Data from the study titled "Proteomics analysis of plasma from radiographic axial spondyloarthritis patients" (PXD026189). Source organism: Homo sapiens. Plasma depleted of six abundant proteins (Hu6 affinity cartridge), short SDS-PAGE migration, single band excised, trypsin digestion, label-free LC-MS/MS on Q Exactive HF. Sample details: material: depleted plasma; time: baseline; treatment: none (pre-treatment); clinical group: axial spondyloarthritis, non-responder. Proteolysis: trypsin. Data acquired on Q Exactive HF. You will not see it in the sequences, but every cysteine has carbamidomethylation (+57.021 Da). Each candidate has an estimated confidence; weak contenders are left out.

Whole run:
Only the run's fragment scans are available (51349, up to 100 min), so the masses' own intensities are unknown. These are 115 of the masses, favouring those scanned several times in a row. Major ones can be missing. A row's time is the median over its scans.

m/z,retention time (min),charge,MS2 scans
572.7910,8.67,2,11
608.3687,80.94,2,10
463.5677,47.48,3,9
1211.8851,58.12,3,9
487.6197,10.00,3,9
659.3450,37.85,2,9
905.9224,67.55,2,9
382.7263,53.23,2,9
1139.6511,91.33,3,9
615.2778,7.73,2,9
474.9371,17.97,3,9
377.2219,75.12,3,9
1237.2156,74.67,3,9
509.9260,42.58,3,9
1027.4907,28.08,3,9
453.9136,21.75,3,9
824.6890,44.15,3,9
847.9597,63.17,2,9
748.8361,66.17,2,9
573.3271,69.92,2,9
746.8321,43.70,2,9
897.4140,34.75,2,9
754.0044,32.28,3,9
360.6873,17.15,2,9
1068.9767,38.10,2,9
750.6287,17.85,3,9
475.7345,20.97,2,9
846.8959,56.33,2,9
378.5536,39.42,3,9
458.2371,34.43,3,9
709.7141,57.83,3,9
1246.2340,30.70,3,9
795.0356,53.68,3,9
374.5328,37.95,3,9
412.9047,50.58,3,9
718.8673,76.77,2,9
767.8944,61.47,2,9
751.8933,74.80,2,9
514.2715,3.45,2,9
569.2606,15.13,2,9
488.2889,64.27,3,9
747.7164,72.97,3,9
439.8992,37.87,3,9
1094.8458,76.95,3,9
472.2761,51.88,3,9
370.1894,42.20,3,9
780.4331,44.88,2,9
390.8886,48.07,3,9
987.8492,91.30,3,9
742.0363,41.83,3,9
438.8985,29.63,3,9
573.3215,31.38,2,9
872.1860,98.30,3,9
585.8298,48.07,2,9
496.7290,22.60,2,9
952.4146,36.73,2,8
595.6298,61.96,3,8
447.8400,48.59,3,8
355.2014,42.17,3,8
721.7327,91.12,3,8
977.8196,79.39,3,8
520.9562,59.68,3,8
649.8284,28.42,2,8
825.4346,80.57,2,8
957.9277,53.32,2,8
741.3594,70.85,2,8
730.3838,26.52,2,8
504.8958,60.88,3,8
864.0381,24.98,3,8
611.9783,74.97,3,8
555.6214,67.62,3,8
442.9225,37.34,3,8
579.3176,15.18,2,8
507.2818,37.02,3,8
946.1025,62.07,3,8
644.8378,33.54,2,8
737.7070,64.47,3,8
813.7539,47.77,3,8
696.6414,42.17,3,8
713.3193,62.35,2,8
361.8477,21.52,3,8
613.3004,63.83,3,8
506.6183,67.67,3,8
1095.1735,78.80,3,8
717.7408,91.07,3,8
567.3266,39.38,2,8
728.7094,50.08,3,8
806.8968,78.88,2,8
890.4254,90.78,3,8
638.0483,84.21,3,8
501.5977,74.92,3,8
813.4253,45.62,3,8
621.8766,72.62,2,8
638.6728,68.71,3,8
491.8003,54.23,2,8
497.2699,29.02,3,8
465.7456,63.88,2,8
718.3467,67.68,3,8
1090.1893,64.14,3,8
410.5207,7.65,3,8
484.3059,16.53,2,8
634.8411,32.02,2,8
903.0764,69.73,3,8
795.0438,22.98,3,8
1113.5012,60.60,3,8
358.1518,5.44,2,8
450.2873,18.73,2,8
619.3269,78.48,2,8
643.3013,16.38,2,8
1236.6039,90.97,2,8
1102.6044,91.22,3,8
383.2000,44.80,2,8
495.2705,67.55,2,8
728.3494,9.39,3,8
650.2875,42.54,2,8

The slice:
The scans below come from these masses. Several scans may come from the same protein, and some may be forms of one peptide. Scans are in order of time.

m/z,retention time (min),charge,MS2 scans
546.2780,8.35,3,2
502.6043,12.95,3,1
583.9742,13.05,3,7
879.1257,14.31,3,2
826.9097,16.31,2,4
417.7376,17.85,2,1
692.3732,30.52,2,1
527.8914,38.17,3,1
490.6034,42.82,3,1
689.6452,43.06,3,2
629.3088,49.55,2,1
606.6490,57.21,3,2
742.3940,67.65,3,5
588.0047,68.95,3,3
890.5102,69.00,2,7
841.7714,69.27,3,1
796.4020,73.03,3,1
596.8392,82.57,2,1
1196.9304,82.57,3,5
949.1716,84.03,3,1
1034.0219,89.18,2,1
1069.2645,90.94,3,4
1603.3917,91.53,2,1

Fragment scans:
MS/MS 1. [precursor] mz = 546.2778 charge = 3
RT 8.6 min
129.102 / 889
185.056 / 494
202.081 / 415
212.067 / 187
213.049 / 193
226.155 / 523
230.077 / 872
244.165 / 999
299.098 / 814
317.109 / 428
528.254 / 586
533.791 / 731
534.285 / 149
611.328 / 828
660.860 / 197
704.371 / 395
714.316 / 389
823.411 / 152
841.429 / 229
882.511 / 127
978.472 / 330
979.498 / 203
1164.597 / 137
Fragment ions: 244.165 y2 +PK; 882.511 y7; 611.328 y9^2 +HW(+15.99); 660.860 y10^2 +V; 704.371 y11^2 +S; 230.077 b2 +DN; 317.109 b3 +S; 129.102 y1-18; 226.155 y2-18; 533.791 y8-18^2; 534.285 y8-17^2; 212.067 b2-18; 213.049 b2-17; 299.098 b3-18; 202.081 a2
Best candidate: DNSVHW(+15.99)ERPQKPK (speculative, 35%)

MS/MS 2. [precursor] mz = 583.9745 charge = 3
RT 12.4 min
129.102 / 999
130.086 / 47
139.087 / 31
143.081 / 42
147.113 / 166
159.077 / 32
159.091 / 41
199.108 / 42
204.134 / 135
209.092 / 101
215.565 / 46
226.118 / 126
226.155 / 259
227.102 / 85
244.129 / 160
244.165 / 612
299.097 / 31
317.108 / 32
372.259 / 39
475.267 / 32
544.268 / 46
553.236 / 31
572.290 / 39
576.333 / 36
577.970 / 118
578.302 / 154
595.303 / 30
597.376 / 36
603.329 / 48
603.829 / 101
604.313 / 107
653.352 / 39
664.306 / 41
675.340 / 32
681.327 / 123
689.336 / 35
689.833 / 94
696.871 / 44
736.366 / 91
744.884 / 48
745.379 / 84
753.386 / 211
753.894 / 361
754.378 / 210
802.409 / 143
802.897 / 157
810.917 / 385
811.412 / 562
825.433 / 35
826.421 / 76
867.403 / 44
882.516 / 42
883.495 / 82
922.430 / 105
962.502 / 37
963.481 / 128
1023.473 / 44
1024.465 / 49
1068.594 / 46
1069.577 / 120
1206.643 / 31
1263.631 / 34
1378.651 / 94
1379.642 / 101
Fragment ions: 147.113 y1 +K; 244.165 y2 +P; 372.259 y3 +K; 883.495 y7; 1069.577 y8 +W; 1206.643 y9 +H; 603.829 y9^2; 653.352 y10^2 +V; 696.871 y11^2 +S; 753.894 y12^2 +N; 811.412 y13^2 +D; 244.129 b2 +KD; 544.268 b5 +NSV; 681.327 b6 +H; 867.403 b7 +W; 1378.651 b11; 689.833 b11^2; 802.409 b13^2 +KP; 129.102 y1-18; 130.086 y1-17; 226.155 y2-18; 595.303 y9-17^2; 745.379 y12-17^2; 802.897 y13-17^2; 226.118 b2-18; 227.102 b2-17; 664.306 b6-17; 744.884 b12-18^2; 577.970 prec-18^3; 578.302 prec-17^3; 299.097 int(DNS-18); 317.108 int(DNS); 159.091 W immonium; 1379.642 b11 13C
Best candidate: KDNSVHWERPQ(+0.98)KPK (good, 85%)

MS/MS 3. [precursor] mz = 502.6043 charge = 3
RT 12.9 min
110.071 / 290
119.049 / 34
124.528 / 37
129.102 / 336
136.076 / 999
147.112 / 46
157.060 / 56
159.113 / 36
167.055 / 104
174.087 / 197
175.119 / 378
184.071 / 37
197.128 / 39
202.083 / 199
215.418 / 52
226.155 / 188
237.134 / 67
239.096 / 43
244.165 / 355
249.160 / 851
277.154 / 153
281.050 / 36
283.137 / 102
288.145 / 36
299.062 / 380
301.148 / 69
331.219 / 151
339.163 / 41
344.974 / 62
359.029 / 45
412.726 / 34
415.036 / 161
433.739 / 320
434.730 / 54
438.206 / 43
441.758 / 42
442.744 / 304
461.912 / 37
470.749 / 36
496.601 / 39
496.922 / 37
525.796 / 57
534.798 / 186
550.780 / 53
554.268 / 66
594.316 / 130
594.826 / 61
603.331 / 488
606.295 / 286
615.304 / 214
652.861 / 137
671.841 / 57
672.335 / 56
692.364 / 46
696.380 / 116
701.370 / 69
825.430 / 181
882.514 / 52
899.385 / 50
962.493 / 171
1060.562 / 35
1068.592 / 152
Fragment ions: 147.112 y1 +K; 244.165 y2 +P; 882.514 y7; 441.758 y7^2; 1068.592 y8 +W; 534.798 y8^2; 603.331 y9^2 +H; 652.861 y10^2 +V; 696.380 y11^2 +S; 202.083 b2 +NS; 301.148 b3 +V; 438.206 b4 +H; 129.102 y1-18; 226.155 y2-18; 525.796 y8-18^2; 594.316 y9-18^2; 184.071 b2-18; 283.137 b3-18; 671.841 b11-17^2; 174.087 a2; 496.601 prec-18^3; 496.922 prec-17^3; 110.071 H immonium
Best candidate: NSVHWERPQKPK (firm, 99%)

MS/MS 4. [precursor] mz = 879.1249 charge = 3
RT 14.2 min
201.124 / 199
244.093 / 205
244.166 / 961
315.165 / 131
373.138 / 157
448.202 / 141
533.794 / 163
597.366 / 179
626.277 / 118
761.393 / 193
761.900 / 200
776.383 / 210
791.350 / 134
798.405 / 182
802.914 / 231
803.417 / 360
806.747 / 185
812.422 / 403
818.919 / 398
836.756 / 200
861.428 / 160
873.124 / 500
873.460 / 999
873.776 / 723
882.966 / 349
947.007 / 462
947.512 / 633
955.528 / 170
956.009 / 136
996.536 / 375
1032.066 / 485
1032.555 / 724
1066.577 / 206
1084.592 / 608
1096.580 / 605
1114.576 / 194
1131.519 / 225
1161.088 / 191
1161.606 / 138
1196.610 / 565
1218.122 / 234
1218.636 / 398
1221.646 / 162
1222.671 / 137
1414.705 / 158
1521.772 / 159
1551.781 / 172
Fragment ions: 244.166 y2 +PK; 597.366 y5 +PQK; 1084.592 y8 +W(+15.99)ER; 1221.646 y9 +H; 1521.772 y12 +NSV; 761.393 y12^2; 818.919 y13^2 +D; 882.966 y14^2 +K; 947.007 y15^2 +K; 996.536 y16^2 +V; 1032.066 y17^2 +A; 1096.580 y18^2 +E; 1161.088 y19^2 +E; 1218.122 y20^2 +N; 812.422 y20^3; 201.124 b2 +SL; 315.165 b3 +N; 1114.576 b10; 1414.705 b13 +NSV; 1551.781 b14 +H; 776.383 b14^2; 1196.610 b20^2; 1066.577 y8-18; 533.794 y8-18^2; 626.277 b6-18; 873.124 prec-18^3; 873.460 prec-17^3; 244.093 int(NE); 761.900 y12^2 13C; 947.512 y15^2 13C
Best candidate: SLNEEAVKKDNSVHW(+15.99)ERPQKPK (fair, 65%)

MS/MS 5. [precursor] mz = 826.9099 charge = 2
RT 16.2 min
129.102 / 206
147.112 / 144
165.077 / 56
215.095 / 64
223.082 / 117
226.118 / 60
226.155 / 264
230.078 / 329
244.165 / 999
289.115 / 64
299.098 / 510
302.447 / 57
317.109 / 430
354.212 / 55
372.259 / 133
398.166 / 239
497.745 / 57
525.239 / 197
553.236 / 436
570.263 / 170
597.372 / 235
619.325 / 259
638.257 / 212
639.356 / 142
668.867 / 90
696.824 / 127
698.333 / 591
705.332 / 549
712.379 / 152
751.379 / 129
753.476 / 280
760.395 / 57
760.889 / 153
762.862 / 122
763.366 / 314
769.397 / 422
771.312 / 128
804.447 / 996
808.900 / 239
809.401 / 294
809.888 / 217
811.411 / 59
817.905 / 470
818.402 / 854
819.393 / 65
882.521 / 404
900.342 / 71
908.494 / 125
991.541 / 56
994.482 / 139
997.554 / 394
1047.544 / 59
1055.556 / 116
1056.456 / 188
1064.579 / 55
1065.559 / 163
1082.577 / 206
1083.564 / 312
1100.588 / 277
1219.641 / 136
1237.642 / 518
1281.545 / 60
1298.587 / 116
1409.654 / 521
Compared with scan 3, the neutral mass is about 147.01 Da heavier. Recurring here: scan 3's y1, y2 and y7.
Fragment ions: 147.112 y1 +K; 244.165 y2 +P; 372.259 y3 +K; 597.372 y5 +PQ; 753.476 y6 +R; 882.521 y7 +E; 1100.588 y8 +W(+31.99); 1237.642 y9 +H; 619.325 y9^2; 668.867 y10^2 +V; 712.379 y11^2 +S; 769.397 y12^2 +N; 230.078 b2 +DN; 317.109 b3 +S; 553.236 b5 +VH; 771.312 b6 +W(+31.99); 900.342 b7 +E; 1056.456 b8 +R; 1281.545 b10 +PQ; 1409.654 b11 +K; 705.332 b11^2; 129.102 y1-18; 226.155 y2-18; 1082.577 y8-18; 1083.564 y8-17; 1219.641 y9-18; 760.395 y12-18^2; 760.889 y12-17^2; 299.098 b3-18; 398.166 b4-18; 696.824 b11-17^2; 289.115 a3; 525.239 a5; 817.905 prec-18^2; 818.402 prec-17^2; 226.118 int(PQ); 354.212 int(PQK)
Best candidate: DNSVHW(+31.99)ERPQKPK (good, 90%)

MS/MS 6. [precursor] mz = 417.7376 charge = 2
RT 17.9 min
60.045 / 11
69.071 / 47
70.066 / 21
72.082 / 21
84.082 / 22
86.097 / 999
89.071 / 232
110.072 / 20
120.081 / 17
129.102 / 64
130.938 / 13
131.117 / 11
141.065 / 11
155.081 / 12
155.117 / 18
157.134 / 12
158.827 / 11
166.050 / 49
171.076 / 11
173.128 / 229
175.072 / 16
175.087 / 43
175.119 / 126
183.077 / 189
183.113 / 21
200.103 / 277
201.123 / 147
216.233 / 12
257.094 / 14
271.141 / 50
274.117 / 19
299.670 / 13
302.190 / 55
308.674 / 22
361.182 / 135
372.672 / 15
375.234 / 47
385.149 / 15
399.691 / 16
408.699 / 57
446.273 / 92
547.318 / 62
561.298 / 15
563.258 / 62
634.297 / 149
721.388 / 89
Fragment ions: 175.119 y1 +R; 375.234 y3 +SL; 446.273 y4 +A; 547.318 y5 +T; 721.388 y7 +SS; 201.123 b2 +IS; 308.674 y6-18^2; 183.113 b2-18; 173.128 a2; 175.072 int(SS); 60.045 S immonium; 86.097 L/I immonium
Best candidate: ISSTASLR (firm, 99%)

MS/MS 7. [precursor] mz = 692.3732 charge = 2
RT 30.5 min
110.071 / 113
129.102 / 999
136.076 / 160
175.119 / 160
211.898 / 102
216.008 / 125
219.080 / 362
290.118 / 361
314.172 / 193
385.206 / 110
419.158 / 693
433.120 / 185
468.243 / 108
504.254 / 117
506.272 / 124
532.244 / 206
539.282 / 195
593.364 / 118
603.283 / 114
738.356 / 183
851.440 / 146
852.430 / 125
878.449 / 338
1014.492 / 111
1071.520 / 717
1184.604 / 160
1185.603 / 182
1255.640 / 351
Fragment ions: 175.119 y1 +R; 738.356 y6; 851.440 y7 +L; 1014.492 y8 +Y; 1071.520 y9 +G; 1184.604 y10 +I; 1255.640 y11 +A; 136.076 Y immonium; 1185.603 y10 13C
Best candidate: KAIGYLNTGYQR (firm, 99%)

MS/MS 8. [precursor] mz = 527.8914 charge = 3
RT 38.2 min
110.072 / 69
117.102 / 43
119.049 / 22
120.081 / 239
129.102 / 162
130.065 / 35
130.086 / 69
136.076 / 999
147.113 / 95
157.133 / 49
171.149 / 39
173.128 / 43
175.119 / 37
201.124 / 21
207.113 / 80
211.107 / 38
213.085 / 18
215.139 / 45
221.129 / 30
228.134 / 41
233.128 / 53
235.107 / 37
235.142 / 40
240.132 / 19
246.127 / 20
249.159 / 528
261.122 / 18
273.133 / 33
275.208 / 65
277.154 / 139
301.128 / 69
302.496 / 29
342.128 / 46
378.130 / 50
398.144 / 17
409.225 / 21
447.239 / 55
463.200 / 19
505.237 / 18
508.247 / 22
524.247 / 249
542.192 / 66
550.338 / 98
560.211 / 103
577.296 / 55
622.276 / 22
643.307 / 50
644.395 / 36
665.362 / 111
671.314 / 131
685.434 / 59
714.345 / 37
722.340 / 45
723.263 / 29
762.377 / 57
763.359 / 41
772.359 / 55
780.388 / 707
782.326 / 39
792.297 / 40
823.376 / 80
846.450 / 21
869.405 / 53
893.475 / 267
Fragment ions: 524.247 y4; 671.314 y5 +F; 772.359 y6 +T; 301.128 b2 +HY; 560.211 b5 +DGS; 723.263 b6 +Y; 398.144 b3-18; 542.192 b5-18; 792.297 b7-18; 273.133 a2; 110.072 H immonium; 120.081 F immonium; 136.076 Y immonium
Best candidate: HYDGSYSTFGERY (firm, 99%)

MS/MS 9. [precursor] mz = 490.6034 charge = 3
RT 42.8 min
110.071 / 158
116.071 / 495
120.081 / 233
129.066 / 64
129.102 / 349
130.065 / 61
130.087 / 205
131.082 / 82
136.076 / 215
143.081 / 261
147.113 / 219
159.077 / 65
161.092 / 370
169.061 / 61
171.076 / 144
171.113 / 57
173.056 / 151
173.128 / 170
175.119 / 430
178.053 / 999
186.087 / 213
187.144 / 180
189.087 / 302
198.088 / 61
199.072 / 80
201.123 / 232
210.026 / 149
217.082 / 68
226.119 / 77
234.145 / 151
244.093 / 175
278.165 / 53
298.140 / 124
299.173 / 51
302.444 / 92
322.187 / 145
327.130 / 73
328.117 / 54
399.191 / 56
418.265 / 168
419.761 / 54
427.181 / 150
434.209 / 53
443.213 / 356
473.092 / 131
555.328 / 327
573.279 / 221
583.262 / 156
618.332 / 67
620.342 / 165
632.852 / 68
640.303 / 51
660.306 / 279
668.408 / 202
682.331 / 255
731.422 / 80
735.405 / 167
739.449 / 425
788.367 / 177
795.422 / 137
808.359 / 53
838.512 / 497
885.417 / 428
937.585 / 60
Fragment ions: 147.113 y1 +K; 234.145 y2 +S; 418.265 y4 +AL; 555.328 y5 +H; 278.165 y5^2; 668.408 y6 +L; 739.449 y7 +A; 838.512 y8 +V; 419.761 y8^2; 937.585 y9 +V; 189.087 b2 +ST; 129.102 y1-18; 130.087 y1-17; 201.123 y4-17^2; 632.852 y12-17^2; 171.076 b2-18; 161.092 a2; 735.405 prec^2; 322.187 int(ALH); 110.071 H immonium
Best candidate: STQDTVVALHALSK (firm, 99%)

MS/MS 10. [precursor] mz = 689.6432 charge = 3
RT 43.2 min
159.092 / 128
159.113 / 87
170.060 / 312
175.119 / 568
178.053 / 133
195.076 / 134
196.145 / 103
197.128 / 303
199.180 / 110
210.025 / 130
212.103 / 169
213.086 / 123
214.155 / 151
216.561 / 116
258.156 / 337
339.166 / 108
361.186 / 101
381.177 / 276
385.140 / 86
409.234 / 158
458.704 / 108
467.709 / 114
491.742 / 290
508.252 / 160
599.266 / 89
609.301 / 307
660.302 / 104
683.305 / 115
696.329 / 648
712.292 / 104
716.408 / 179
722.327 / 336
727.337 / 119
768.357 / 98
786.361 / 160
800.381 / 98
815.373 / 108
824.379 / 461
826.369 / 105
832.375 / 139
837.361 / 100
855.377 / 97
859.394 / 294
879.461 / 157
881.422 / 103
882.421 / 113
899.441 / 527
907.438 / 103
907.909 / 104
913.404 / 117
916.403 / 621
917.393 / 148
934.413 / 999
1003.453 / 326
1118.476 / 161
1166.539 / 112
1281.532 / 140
Fragment ions: 175.119 y1 +R; 361.186 y3 +GE; 508.252 y4 +F; 609.301 y5 +T; 696.329 y6 +S; 859.394 y7 +Y; 1003.453 y9 +GS; 1118.476 y10 +D; 1281.532 y11 +Y; 855.377 y14^2 +YKH; 339.166 b3-18; 768.357 b6-17; 214.155 a2; 683.305 prec-18^3
Best candidate: QLN(+0.98)YKHYDGSYSTFGER as its M+1 isotope (fair, 80%); Q(+0.98)LNYKHYDGSYSTFGER as its M+1 isotope (speculative, 5%)

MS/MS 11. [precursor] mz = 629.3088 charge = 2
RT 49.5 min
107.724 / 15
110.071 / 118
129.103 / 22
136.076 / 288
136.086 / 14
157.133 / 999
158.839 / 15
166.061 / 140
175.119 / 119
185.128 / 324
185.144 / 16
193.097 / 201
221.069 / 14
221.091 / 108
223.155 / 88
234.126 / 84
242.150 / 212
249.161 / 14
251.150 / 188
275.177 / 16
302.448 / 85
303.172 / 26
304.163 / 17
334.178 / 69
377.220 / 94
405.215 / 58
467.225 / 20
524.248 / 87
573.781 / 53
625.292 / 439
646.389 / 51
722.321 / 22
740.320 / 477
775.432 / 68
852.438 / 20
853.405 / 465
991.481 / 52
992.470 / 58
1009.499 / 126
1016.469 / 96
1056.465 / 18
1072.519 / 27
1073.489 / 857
Fragment ions: 175.119 y1 +R; 304.163 y2 +Q(+0.98); 467.225 y3 +Y; 524.248 y4 +G; 625.292 y5 +T; 740.320 y6 +N(+0.98); 853.405 y7 +L; 1016.469 y8 +Y; 1073.489 y9 +G; 185.128 b2 +AI; 242.150 b3 +G; 405.215 b4 +Y; 1056.465 y9-17; 157.133 a2; 377.220 a4; 193.097 int(GY-28); 221.091 int(GY); 334.178 int(IGY); 136.076 Y immonium
Best candidate: AIGYLN(+0.98)TGYQ(+0.98)R (firm, 99%)

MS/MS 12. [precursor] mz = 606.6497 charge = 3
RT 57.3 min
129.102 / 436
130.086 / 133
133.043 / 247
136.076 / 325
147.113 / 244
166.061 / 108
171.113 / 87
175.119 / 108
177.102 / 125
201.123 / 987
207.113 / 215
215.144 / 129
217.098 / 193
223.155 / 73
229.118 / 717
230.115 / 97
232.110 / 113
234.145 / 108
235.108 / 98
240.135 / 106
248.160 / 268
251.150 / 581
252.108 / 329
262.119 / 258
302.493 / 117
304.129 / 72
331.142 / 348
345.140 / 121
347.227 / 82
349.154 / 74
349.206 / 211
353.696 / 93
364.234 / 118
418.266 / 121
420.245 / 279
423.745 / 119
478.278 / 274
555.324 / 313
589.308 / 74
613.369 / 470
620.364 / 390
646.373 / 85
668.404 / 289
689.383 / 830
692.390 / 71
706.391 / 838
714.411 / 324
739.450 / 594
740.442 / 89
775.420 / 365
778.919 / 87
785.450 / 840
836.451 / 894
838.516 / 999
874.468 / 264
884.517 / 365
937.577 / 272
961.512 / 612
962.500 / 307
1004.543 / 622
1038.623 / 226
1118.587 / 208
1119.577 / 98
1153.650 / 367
Compared with scan 9, the neutral mass is about 348.14 Da heavier. Recurring here: scan 9's y1, y2, y4, y5, y6, y7, y8 and y9.
Fragment ions: 147.113 y1 +K; 234.145 y2 +S; 347.227 y3 +L; 418.266 y4 +A; 555.324 y5 +H; 668.404 y6 +L; 739.450 y7 +A; 838.516 y8 +V; 937.577 y9 +V; 1038.623 y10 +T; 1153.650 y11 +D; 778.919 y15^2; 262.119 b3 +GGF; 349.154 b4 +S; 129.102 y1-18; 130.086 y1-17; 201.123 y4-17^2; 331.142 b4-18; 345.140 int(TQD)
Best candidate: GGFSSTQDTVVALHALSK (firm, 99%)

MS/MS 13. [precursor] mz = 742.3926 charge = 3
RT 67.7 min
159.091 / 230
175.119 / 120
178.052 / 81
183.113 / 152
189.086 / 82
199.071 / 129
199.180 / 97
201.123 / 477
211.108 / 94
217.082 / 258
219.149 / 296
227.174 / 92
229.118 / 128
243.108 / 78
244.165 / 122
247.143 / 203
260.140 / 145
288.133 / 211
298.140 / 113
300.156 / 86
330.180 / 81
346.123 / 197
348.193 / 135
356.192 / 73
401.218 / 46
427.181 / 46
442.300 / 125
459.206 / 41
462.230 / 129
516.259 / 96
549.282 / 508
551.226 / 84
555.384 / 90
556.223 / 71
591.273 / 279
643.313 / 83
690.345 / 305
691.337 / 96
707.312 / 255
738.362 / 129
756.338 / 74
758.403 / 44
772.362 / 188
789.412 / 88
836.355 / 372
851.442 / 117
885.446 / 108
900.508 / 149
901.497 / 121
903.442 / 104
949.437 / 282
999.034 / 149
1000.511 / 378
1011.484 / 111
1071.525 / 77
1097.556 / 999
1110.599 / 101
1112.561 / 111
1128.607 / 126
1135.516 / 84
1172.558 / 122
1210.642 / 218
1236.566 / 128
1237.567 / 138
Fragment ions: 175.119 y1 +R; 462.230 y4 +ESA; 591.273 y5 +E; 690.345 y6 +V; 789.412 y7 +V; 1000.511 y9 +PN; 1097.556 y10 +P; 549.282 y10^2; 1210.642 y11 +L; 999.034 y18^2; 229.118 b2 +EV; 1128.607 b10; 885.446 y8-18; 211.108 b2-18; 298.140 b3-18; 427.181 b4-18; 556.223 b5-18; 756.338 b7-18; 1110.599 b10-18; 201.123 a2; 189.086 int(SE-28); 199.071 int(SE-18); 217.082 int(SE); 346.123 int(SEE); 442.300 int(LSLK); 459.206 int(SEEL)
Best candidate: EVSEELSLKLPPNVVEESAR (firm, 99%)

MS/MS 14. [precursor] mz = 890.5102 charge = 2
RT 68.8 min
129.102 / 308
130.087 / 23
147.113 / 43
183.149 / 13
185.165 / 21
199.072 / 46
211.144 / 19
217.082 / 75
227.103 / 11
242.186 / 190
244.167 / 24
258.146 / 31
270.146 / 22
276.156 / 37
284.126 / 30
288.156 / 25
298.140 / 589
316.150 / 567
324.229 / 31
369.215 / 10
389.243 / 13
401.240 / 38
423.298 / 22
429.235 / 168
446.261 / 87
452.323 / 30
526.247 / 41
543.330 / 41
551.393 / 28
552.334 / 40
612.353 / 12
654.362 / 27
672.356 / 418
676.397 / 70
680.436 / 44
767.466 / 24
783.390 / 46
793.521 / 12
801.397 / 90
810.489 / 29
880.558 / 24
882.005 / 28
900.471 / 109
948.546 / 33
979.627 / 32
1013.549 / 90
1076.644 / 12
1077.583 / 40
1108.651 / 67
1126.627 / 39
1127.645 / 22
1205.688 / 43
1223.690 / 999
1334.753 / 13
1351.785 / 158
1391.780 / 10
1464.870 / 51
Fragment ions: 147.113 y1 +K; 276.156 y2 +E; 389.243 y3 +L; 446.261 y4 +G; 672.356 y6 +PE; 801.397 y7 +E; 900.471 y8 +V; 1013.549 y9 +L; 1126.627 y10 +L; 1223.690 y11 +P; 612.353 y11^2; 1351.785 y12 +K; 676.397 y12^2; 1464.870 y13 +I; 217.082 b2 +DT; 316.150 b3 +V; 429.235 b4 +I; 767.466 b7 +KPL; 880.558 b8 +L; 979.627 b9 +V; 1108.651 b10 +E; 1334.753 b12 +PE; 1391.780 b13 +G; 129.102 y1-18; 130.087 y1-17; 258.146 y2-18; 783.390 y7-18; 1205.688 y11-18; 199.072 b2-18; 298.140 b3-18; 288.156 a3; 401.240 a4; 882.005 prec-17^2; 183.149 int(PL-28); 211.144 int(PL); 227.103 int(EP); 242.186 int(IK); 284.126 int(PEG); 324.229 int(PLL); 423.298 int(PLLV); 452.323 int(IKPL)
Best candidate: DTVIKPLLVEPEGLEK (firm, 99%)

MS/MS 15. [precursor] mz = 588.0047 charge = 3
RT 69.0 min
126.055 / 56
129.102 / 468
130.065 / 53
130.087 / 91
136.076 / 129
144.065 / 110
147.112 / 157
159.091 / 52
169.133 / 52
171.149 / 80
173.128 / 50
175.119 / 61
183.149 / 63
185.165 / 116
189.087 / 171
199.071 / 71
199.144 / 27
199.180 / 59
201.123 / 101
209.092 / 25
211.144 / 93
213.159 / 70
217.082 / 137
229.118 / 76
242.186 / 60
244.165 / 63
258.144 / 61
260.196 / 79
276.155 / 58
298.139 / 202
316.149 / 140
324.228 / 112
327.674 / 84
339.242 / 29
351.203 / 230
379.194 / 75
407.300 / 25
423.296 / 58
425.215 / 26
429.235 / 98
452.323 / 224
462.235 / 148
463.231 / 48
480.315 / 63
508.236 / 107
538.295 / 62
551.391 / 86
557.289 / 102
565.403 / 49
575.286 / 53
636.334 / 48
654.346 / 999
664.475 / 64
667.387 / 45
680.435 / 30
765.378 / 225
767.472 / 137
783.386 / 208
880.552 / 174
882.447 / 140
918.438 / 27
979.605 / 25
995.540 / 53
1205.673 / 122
Against scan 14, this peptide measures about 18.01 Da lighter. The peaks in common include scan 14's b2, b3, b4, b7, b8, b9, y1 and y2. Moved by the same mass: that scan's y6 to 654.346, y7 to 783.386, y8 to 882.447, y9 to 995.540, y11 to 1205.673.
Fragment ions: 147.112 y1 +K; 276.155 y2 +E; 557.289 y5 +E(-18.01)GL; 654.346 y6 +P; 327.674 y6^2; 783.386 y7 +E; 882.447 y8 +V; 995.540 y9 +L; 1205.673 y11 +PL; 667.387 y12^2 +K; 217.082 b2 +DT; 316.149 b3 +V; 429.235 b4 +I; 767.472 b7 +KPL; 880.552 b8 +L; 979.605 b9 +V; 129.102 y1-18; 130.087 y1-17; 258.144 y2-18; 636.334 y6-18; 765.378 y7-18; 199.071 b2-18; 298.139 b3-18; 189.087 a2; 173.128 int(TV-28); 183.149 int(PL-28); 185.165 int(VI-28); 201.123 int(TV); 209.092 int(PE(-18.01)); 211.144 int(PL); 213.159 int(VI); 229.118 int(VE); 242.186 int(IK); 324.228 int(PLL); 379.194 int(PE(-18.01)GL); 423.296 int(PLLV); 452.323 int(IKPL); 508.236 int(PE(-18.01)GLE)
Best candidate: DTVIKPLLVEPE(-18.01)GLEK (fair, 80%); DTVIKPLLVEPEGLE(-18.01)K (speculative, 5%)

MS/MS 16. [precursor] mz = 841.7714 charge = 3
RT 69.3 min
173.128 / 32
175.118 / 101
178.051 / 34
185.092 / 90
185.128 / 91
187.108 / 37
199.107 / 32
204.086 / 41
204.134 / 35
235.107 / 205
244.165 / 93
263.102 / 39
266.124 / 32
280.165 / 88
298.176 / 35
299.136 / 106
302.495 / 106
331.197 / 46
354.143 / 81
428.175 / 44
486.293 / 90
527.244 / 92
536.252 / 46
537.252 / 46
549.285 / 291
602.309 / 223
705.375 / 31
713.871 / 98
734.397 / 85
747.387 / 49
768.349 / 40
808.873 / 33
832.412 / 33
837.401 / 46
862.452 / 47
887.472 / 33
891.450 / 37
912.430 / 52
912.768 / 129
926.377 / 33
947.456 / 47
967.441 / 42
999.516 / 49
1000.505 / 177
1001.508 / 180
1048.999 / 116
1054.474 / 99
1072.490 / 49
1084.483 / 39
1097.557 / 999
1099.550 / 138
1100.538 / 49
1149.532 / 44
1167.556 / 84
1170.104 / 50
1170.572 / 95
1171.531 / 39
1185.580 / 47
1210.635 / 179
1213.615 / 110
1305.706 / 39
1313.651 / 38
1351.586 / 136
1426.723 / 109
Relative to scan 13, this peptide measures about 298.14 Da heavier. Shared peaks include that scan's y1, y9, y10, y10^2 and y11. Shifted by that mass: that scan's b2 to 527.244 (b6 here), b10 to 1426.723 (b14 here).
Fragment ions: 175.118 y1 +R; 1000.505 y9; 1097.557 y10 +P; 549.285 y10^2; 1210.635 y11 +L; 1170.104 y22^2; 1213.615 y23^2 +S; 185.092 b2 +PS; 299.136 b4 +GG; 428.175 b5 +E; 527.244 b6 +V; 1072.490 b11; 1313.651 b13 +LK; 1426.723 b14 +L; 713.871 b14^2; 967.441 b10-18; 1054.474 b11-18; 1167.556 b12-18; 187.108 int(VS); 1001.508 y9 13C
Best candidate: PSGGEVSEELSLKLPPNVVEESAR (good, 90%)

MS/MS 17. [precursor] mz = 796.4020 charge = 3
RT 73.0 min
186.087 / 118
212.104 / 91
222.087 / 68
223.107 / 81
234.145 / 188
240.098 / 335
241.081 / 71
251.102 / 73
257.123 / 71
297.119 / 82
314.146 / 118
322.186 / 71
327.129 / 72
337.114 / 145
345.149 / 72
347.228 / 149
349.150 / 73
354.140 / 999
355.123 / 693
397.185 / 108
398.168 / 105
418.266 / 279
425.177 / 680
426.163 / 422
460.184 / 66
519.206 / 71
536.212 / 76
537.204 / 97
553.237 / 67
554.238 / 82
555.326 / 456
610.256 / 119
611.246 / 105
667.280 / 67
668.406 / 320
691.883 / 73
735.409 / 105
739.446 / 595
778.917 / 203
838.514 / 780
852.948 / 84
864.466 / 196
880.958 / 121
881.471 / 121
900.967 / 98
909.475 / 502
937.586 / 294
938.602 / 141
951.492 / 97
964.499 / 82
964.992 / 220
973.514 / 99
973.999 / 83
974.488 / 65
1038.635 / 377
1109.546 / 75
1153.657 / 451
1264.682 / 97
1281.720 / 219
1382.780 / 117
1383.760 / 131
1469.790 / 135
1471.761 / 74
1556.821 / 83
Against scan 12, this peptide measures about 569.26 Da heavier. Shared peaks include that scan's y5, y6, y7, y8, y9, y10, y11 and y15^2.
Fragment ions: 234.145 y2 +SK; 347.228 y3 +L; 418.266 y4 +A; 555.326 y5 +H; 668.406 y6 +L; 739.446 y7 +A; 838.514 y8 +V; 937.586 y9 +V; 1038.635 y10 +T; 1153.657 y11 +D; 1281.720 y12 +Q; 1382.780 y13 +T; 691.883 y13^2; 1469.790 y14 +S; 735.409 y14^2; 1556.821 y15 +S; 778.917 y15^2; 880.958 y17^2 +GF; 909.475 y18^2 +G; 973.514 y19^2 +Q; 257.123 b2 +QQ; 1264.682 y12-17; 900.967 y18-17^2; 964.499 y19-18^2; 964.992 y19-17^2; 240.098 b2-17; 354.140 b3-17; 425.177 b4-17; 553.237 b5-17; 610.256 b6-17; 667.280 b7-17; 186.087 int(NA); 314.146 int(QNA); 322.186 int(ALH); 349.150 int(GGFS)
Best candidate: QQNAQGGFSSTQDTVVALHALSK (firm, 99%)

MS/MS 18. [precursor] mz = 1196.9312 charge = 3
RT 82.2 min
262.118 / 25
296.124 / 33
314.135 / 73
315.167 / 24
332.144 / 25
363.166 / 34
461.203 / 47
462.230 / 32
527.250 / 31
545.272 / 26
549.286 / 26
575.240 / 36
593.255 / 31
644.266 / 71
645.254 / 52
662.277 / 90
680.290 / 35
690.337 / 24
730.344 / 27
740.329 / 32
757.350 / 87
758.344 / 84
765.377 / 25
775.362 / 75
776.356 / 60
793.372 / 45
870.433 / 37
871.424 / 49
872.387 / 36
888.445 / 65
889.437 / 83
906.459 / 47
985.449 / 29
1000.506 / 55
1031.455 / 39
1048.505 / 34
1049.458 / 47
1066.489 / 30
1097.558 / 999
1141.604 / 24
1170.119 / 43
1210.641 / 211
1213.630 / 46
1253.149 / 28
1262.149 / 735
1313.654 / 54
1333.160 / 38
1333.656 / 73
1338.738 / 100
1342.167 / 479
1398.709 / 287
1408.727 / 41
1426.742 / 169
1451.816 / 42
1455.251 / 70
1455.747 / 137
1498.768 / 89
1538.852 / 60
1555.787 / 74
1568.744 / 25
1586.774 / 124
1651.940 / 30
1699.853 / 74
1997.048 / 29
Compared with scan 16, the neutral mass is about 1065.48 Da heavier. The peaks in common include that scan's y9, y10, y10^2, y11, y22^2 and y23^2.
Fragment ions: 462.230 y4; 690.337 y6 +VE; 1000.506 y9 +PNV; 1097.558 y10 +P; 549.286 y10^2; 1210.641 y11 +L; 1338.738 y12 +K; 1451.816 y13 +L; 1538.852 y14 +S; 1651.940 y15 +L; 1997.048 y18 +SEE; 1141.604 y21^2 +GEV; 1170.119 y22^2 +G; 1213.630 y23^2 +S; 1262.149 y24^2 +P; 1342.167 y25^2 +C; 1398.709 y26^2 +L; 1455.251 y27^2 +L; 1498.768 y28^2 +S; 1555.787 y29^2 +N; 332.144 b3 +ETT; 593.255 b5 +FN; 680.290 b6 +S; 793.372 b7 +L; 906.459 b8 +L; 1066.489 b9 +C; 1253.149 y24-18^2; 1333.160 y25-18^2; 1333.656 y25-17^2; 314.135 b3-18; 461.203 b4-18; 575.240 b5-18; 662.277 b6-18; 775.362 b7-18; 888.445 b8-18; 889.437 b8-17; 1049.458 b9-17; 765.377 a7; 262.118 int(FN); 315.167 int(NSL); 363.166 int(TFN); 1455.747 y27^2 13C
Best candidate: ETTFNSLLCPSGGEVSEELSLKLPPNVVEESAR (firm, 99%)

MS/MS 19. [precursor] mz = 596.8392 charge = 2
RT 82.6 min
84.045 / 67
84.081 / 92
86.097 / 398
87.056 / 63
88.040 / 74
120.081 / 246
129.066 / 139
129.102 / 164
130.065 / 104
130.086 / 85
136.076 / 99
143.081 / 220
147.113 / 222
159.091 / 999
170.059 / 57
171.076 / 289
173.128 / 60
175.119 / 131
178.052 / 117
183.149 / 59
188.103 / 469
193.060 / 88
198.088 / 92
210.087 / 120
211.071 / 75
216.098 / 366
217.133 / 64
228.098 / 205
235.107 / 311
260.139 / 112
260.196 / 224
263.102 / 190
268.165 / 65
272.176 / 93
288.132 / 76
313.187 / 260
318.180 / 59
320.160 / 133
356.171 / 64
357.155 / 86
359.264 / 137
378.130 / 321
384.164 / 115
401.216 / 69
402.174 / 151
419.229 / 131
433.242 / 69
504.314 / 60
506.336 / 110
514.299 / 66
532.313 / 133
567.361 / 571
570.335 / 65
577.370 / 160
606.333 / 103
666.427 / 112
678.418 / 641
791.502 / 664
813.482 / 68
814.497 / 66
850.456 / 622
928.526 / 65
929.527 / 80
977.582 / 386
Fragment ions: 147.113 y1 +K; 260.196 y2 +L; 359.264 y3 +V; 506.336 y4 +F; 577.370 y5 +A; 678.418 y6 +T; 791.502 y7 +L; 977.582 y8 +W; 216.098 b2 +NT; 402.174 b3 +W; 129.102 y1-18; 130.086 y1-17; 198.088 b2-18; 384.164 b3-18; 87.056 a1; 188.103 a2; 260.139 int(TW-28); 288.132 int(TW); 318.180 int(AFV); 320.160 int(TAF); 401.216 int(TWL); 419.229 int(TAFV); 433.242 int(LTAF); 84.081 K-17 immonium; 86.097 L/I immonium; 120.081 F immonium; 159.091 W immonium
Best candidate: NTWLTAFVLK (firm, 99%)

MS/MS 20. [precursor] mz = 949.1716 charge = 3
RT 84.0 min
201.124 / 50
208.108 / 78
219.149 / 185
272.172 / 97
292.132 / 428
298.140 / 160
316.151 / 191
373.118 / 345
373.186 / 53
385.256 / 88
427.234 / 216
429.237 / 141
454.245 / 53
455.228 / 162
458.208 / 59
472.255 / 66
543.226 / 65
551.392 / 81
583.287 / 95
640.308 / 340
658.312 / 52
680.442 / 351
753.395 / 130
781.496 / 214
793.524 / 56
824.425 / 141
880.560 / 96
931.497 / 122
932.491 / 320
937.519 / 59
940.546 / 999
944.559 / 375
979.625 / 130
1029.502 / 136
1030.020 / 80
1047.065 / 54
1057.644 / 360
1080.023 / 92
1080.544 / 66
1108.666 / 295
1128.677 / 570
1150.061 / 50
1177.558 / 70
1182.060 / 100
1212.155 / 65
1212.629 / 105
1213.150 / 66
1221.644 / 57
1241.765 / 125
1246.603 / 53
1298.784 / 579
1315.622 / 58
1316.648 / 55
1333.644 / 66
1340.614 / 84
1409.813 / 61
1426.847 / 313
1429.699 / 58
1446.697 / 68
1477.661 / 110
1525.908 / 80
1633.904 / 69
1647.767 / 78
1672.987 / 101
Compared with scan 14, this peptide measures about 1065.49 Da heavier. Shared peaks include that scan's b3, b4, b8, b9 and b10.
Fragment ions: 292.132 y2 +LC; 316.151 b3 +DTV; 429.237 b4 +I; 880.560 b8; 979.625 b9 +V; 1108.666 b10 +E; 1633.904 b15; 1047.065 b19^2; 298.140 b3-18; 937.519 b17-17^2; 1212.155 b22-18^2; 1212.629 b22-17^2
Best candidate: DTVIKPLLVEPEGLEKETTFNSLLC (good, 90%)

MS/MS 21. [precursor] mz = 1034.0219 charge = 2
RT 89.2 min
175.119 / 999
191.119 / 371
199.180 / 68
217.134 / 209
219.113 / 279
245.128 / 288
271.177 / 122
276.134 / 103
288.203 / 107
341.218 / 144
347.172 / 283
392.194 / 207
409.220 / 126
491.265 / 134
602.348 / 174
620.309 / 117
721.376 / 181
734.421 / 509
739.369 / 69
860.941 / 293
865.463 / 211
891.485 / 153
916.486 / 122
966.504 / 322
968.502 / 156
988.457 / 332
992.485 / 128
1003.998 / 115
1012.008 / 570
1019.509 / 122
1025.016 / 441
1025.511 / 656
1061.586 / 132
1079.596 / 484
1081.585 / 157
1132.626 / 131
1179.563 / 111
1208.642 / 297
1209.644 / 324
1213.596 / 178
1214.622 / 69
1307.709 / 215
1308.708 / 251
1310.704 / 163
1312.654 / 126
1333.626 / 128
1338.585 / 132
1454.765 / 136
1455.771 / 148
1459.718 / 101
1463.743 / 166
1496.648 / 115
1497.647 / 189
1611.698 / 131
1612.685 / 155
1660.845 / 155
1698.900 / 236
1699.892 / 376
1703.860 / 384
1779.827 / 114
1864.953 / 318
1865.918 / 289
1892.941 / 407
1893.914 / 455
Fragment ions: none made
Best candidate: unknown

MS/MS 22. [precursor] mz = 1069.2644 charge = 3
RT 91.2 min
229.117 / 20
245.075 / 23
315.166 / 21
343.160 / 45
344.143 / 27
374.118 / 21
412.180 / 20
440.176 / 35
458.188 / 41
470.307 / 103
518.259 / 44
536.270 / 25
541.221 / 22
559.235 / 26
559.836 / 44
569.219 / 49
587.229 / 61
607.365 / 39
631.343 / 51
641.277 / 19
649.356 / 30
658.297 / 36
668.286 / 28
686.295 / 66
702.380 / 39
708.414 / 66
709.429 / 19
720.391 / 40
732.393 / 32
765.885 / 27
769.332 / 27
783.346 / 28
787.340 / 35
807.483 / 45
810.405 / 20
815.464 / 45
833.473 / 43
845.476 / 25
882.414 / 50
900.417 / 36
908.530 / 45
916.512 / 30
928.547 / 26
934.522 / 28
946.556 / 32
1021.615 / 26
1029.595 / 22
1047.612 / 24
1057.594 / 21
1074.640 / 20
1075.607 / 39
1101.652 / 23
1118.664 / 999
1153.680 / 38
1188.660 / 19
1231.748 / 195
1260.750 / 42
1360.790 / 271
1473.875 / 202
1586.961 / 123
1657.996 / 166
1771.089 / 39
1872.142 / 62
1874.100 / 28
Fragment ions: 470.307 y4; 607.365 y5 +H; 708.414 y6 +T; 807.483 y7 +V; 908.530 y8 +T; 1021.615 y9 +L; 1118.664 y10 +P; 559.836 y10^2; 1231.748 y11 +I; 1360.790 y12 +E; 1473.875 y13 +L; 1586.961 y14 +L; 1657.996 y15 +A; 1771.089 y16 +I; 1872.142 y17 +T; 1074.640 y19^2 +YI; 1153.680 y21^2 +SA; 1260.750 y23^2 +TL; 343.160 b4; 458.188 b5 +D; 587.229 b6 +E; 686.295 b7 +V; 787.340 b8 +T; 440.176 b5-18; 569.219 b6-18; 668.286 b7-18; 769.332 b8-18; 882.414 b9-18; 315.166 a4; 559.235 a6; 229.117 int(VE); 245.075 int(ED); 344.143 int(VED); 374.118 int(EDE)
Best candidate: GGVEDEVTLSAYITIALLEIPLTVTHPVVR (firm, 99%)

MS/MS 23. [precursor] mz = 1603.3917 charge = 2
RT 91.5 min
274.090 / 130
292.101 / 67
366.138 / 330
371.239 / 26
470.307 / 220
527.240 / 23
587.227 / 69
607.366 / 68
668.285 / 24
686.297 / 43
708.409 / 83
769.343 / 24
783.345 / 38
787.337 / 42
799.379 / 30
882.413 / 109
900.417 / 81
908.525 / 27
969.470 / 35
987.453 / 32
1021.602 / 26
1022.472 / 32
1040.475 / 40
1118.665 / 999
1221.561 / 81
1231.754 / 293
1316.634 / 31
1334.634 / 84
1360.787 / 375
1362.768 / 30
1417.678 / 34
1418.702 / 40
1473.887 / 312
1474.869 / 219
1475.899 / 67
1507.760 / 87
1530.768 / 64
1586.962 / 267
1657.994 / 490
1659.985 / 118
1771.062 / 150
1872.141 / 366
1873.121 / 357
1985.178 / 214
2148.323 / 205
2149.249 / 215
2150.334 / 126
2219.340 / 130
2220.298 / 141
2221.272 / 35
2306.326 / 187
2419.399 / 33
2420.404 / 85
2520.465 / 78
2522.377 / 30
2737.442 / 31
The same neutral mass as scan 22, at another charge and at about the same time. The peaks in common include that scan's y10, y11, y12, y13, y14, y15, y16 and y17.
Fragment ions: 470.307 y4; 607.366 y5 +H; 708.409 y6 +T; 908.525 y8 +TV; 1021.602 y9 +L; 1118.665 y10 +P; 1231.754 y11 +I; 1360.787 y12 +E; 1473.887 y13 +L; 1586.962 y14 +L; 1657.994 y15 +A; 1771.062 y16 +I; 1872.141 y17 +T; 1985.178 y18 +I; 2219.340 y20 +AY; 2306.326 y21 +S; 2419.399 y22 +L; 2520.465 y23 +T; 587.227 b6; 686.297 b7 +V; 787.337 b8 +T; 900.417 b9 +L; 987.453 b10 +S; 1221.561 b12 +AY; 1334.634 b13 +I; 668.285 b7-18; 769.343 b8-18; 882.413 b9-18; 969.470 b10-18; 1040.475 b11-18; 1316.634 b13-18; 1417.678 b14-18; 1530.768 b15-18; 2420.404 y22 13C
Best candidate: GGVEDEVTLSAYITIALLEIPLTVTHPVVR (firm, 99%)

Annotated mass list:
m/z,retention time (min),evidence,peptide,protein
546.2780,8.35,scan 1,DNSVHW(+15.99)ERPQKPK (only a guess),"A2M, if the peptide is right"
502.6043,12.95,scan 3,NSVHWERPQKPK,A2M
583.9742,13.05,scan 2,KDNSVHWERPQ(+0.98)KPK,A2M
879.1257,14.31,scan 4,SLNEEAVKKDNSVHW(+15.99)ERPQKPK (uncertain),"A2M, if the peptide is right"
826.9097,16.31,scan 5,DNSVHW(+31.99)ERPQKPK,A2M
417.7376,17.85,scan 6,ISSTASLR,A2M (or a close relative)
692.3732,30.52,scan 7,KAIGYLNTGYQR,A2M
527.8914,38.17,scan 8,HYDGSYSTFGERY,A2M
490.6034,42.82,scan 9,STQDTVVALHALSK,A2M
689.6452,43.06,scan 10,QLN(+0.98)YKHYDGSYSTFGER as its M+1 isotope (uncertain),A2M
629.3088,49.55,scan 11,AIGYLN(+0.98)TGYQ(+0.98)R,A2M
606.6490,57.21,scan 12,GGFSSTQDTVVALHALSK,A2M
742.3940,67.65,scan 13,EVSEELSLKLPPNVVEESAR,A2M
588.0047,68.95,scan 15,DTVIKPLLVEPE(-18.01)GLEK (site uncertain),A2M
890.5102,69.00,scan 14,DTVIKPLLVEPEGLEK,A2M
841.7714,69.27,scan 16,PSGGEVSEELSLKLPPNVVEESAR,A2M
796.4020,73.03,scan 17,QQNAQGGFSSTQDTVVALHALSK,A2M
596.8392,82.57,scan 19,NTWLTAFVLK,A2M (or a close relative)
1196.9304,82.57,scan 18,ETTFNSLLCPSGGEVSEELSLKLPPNVVEESAR,A2M
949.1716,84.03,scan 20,DTVIKPLLVEPEGLEKETTFNSLLC,A2M
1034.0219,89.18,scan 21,unlabelled,-
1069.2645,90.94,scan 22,GGVEDEVTLSAYITIALLEIPLTVTHPVVR,A2M
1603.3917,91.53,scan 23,GGVEDEVTLSAYITIALLEIPLTVTHPVVR,A2M

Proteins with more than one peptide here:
- Scans 2, 3, 5, 6, 7, 8, 9, 10, 11, 12, 13, 14, 15, 16, 17, 18, 19, 20, 22 and 23: 18 peptides of Alpha-2-macroglobulin (A2M, P01023). These scans cover residues 780-787, 897-945, 1003-1032, 1038-1047, 1093-1122, 1177-1190 and 1241-1263 of its 1474 residues. 2 of the peptides could also come from a close relative. Scans 1 and 4 may belong here too.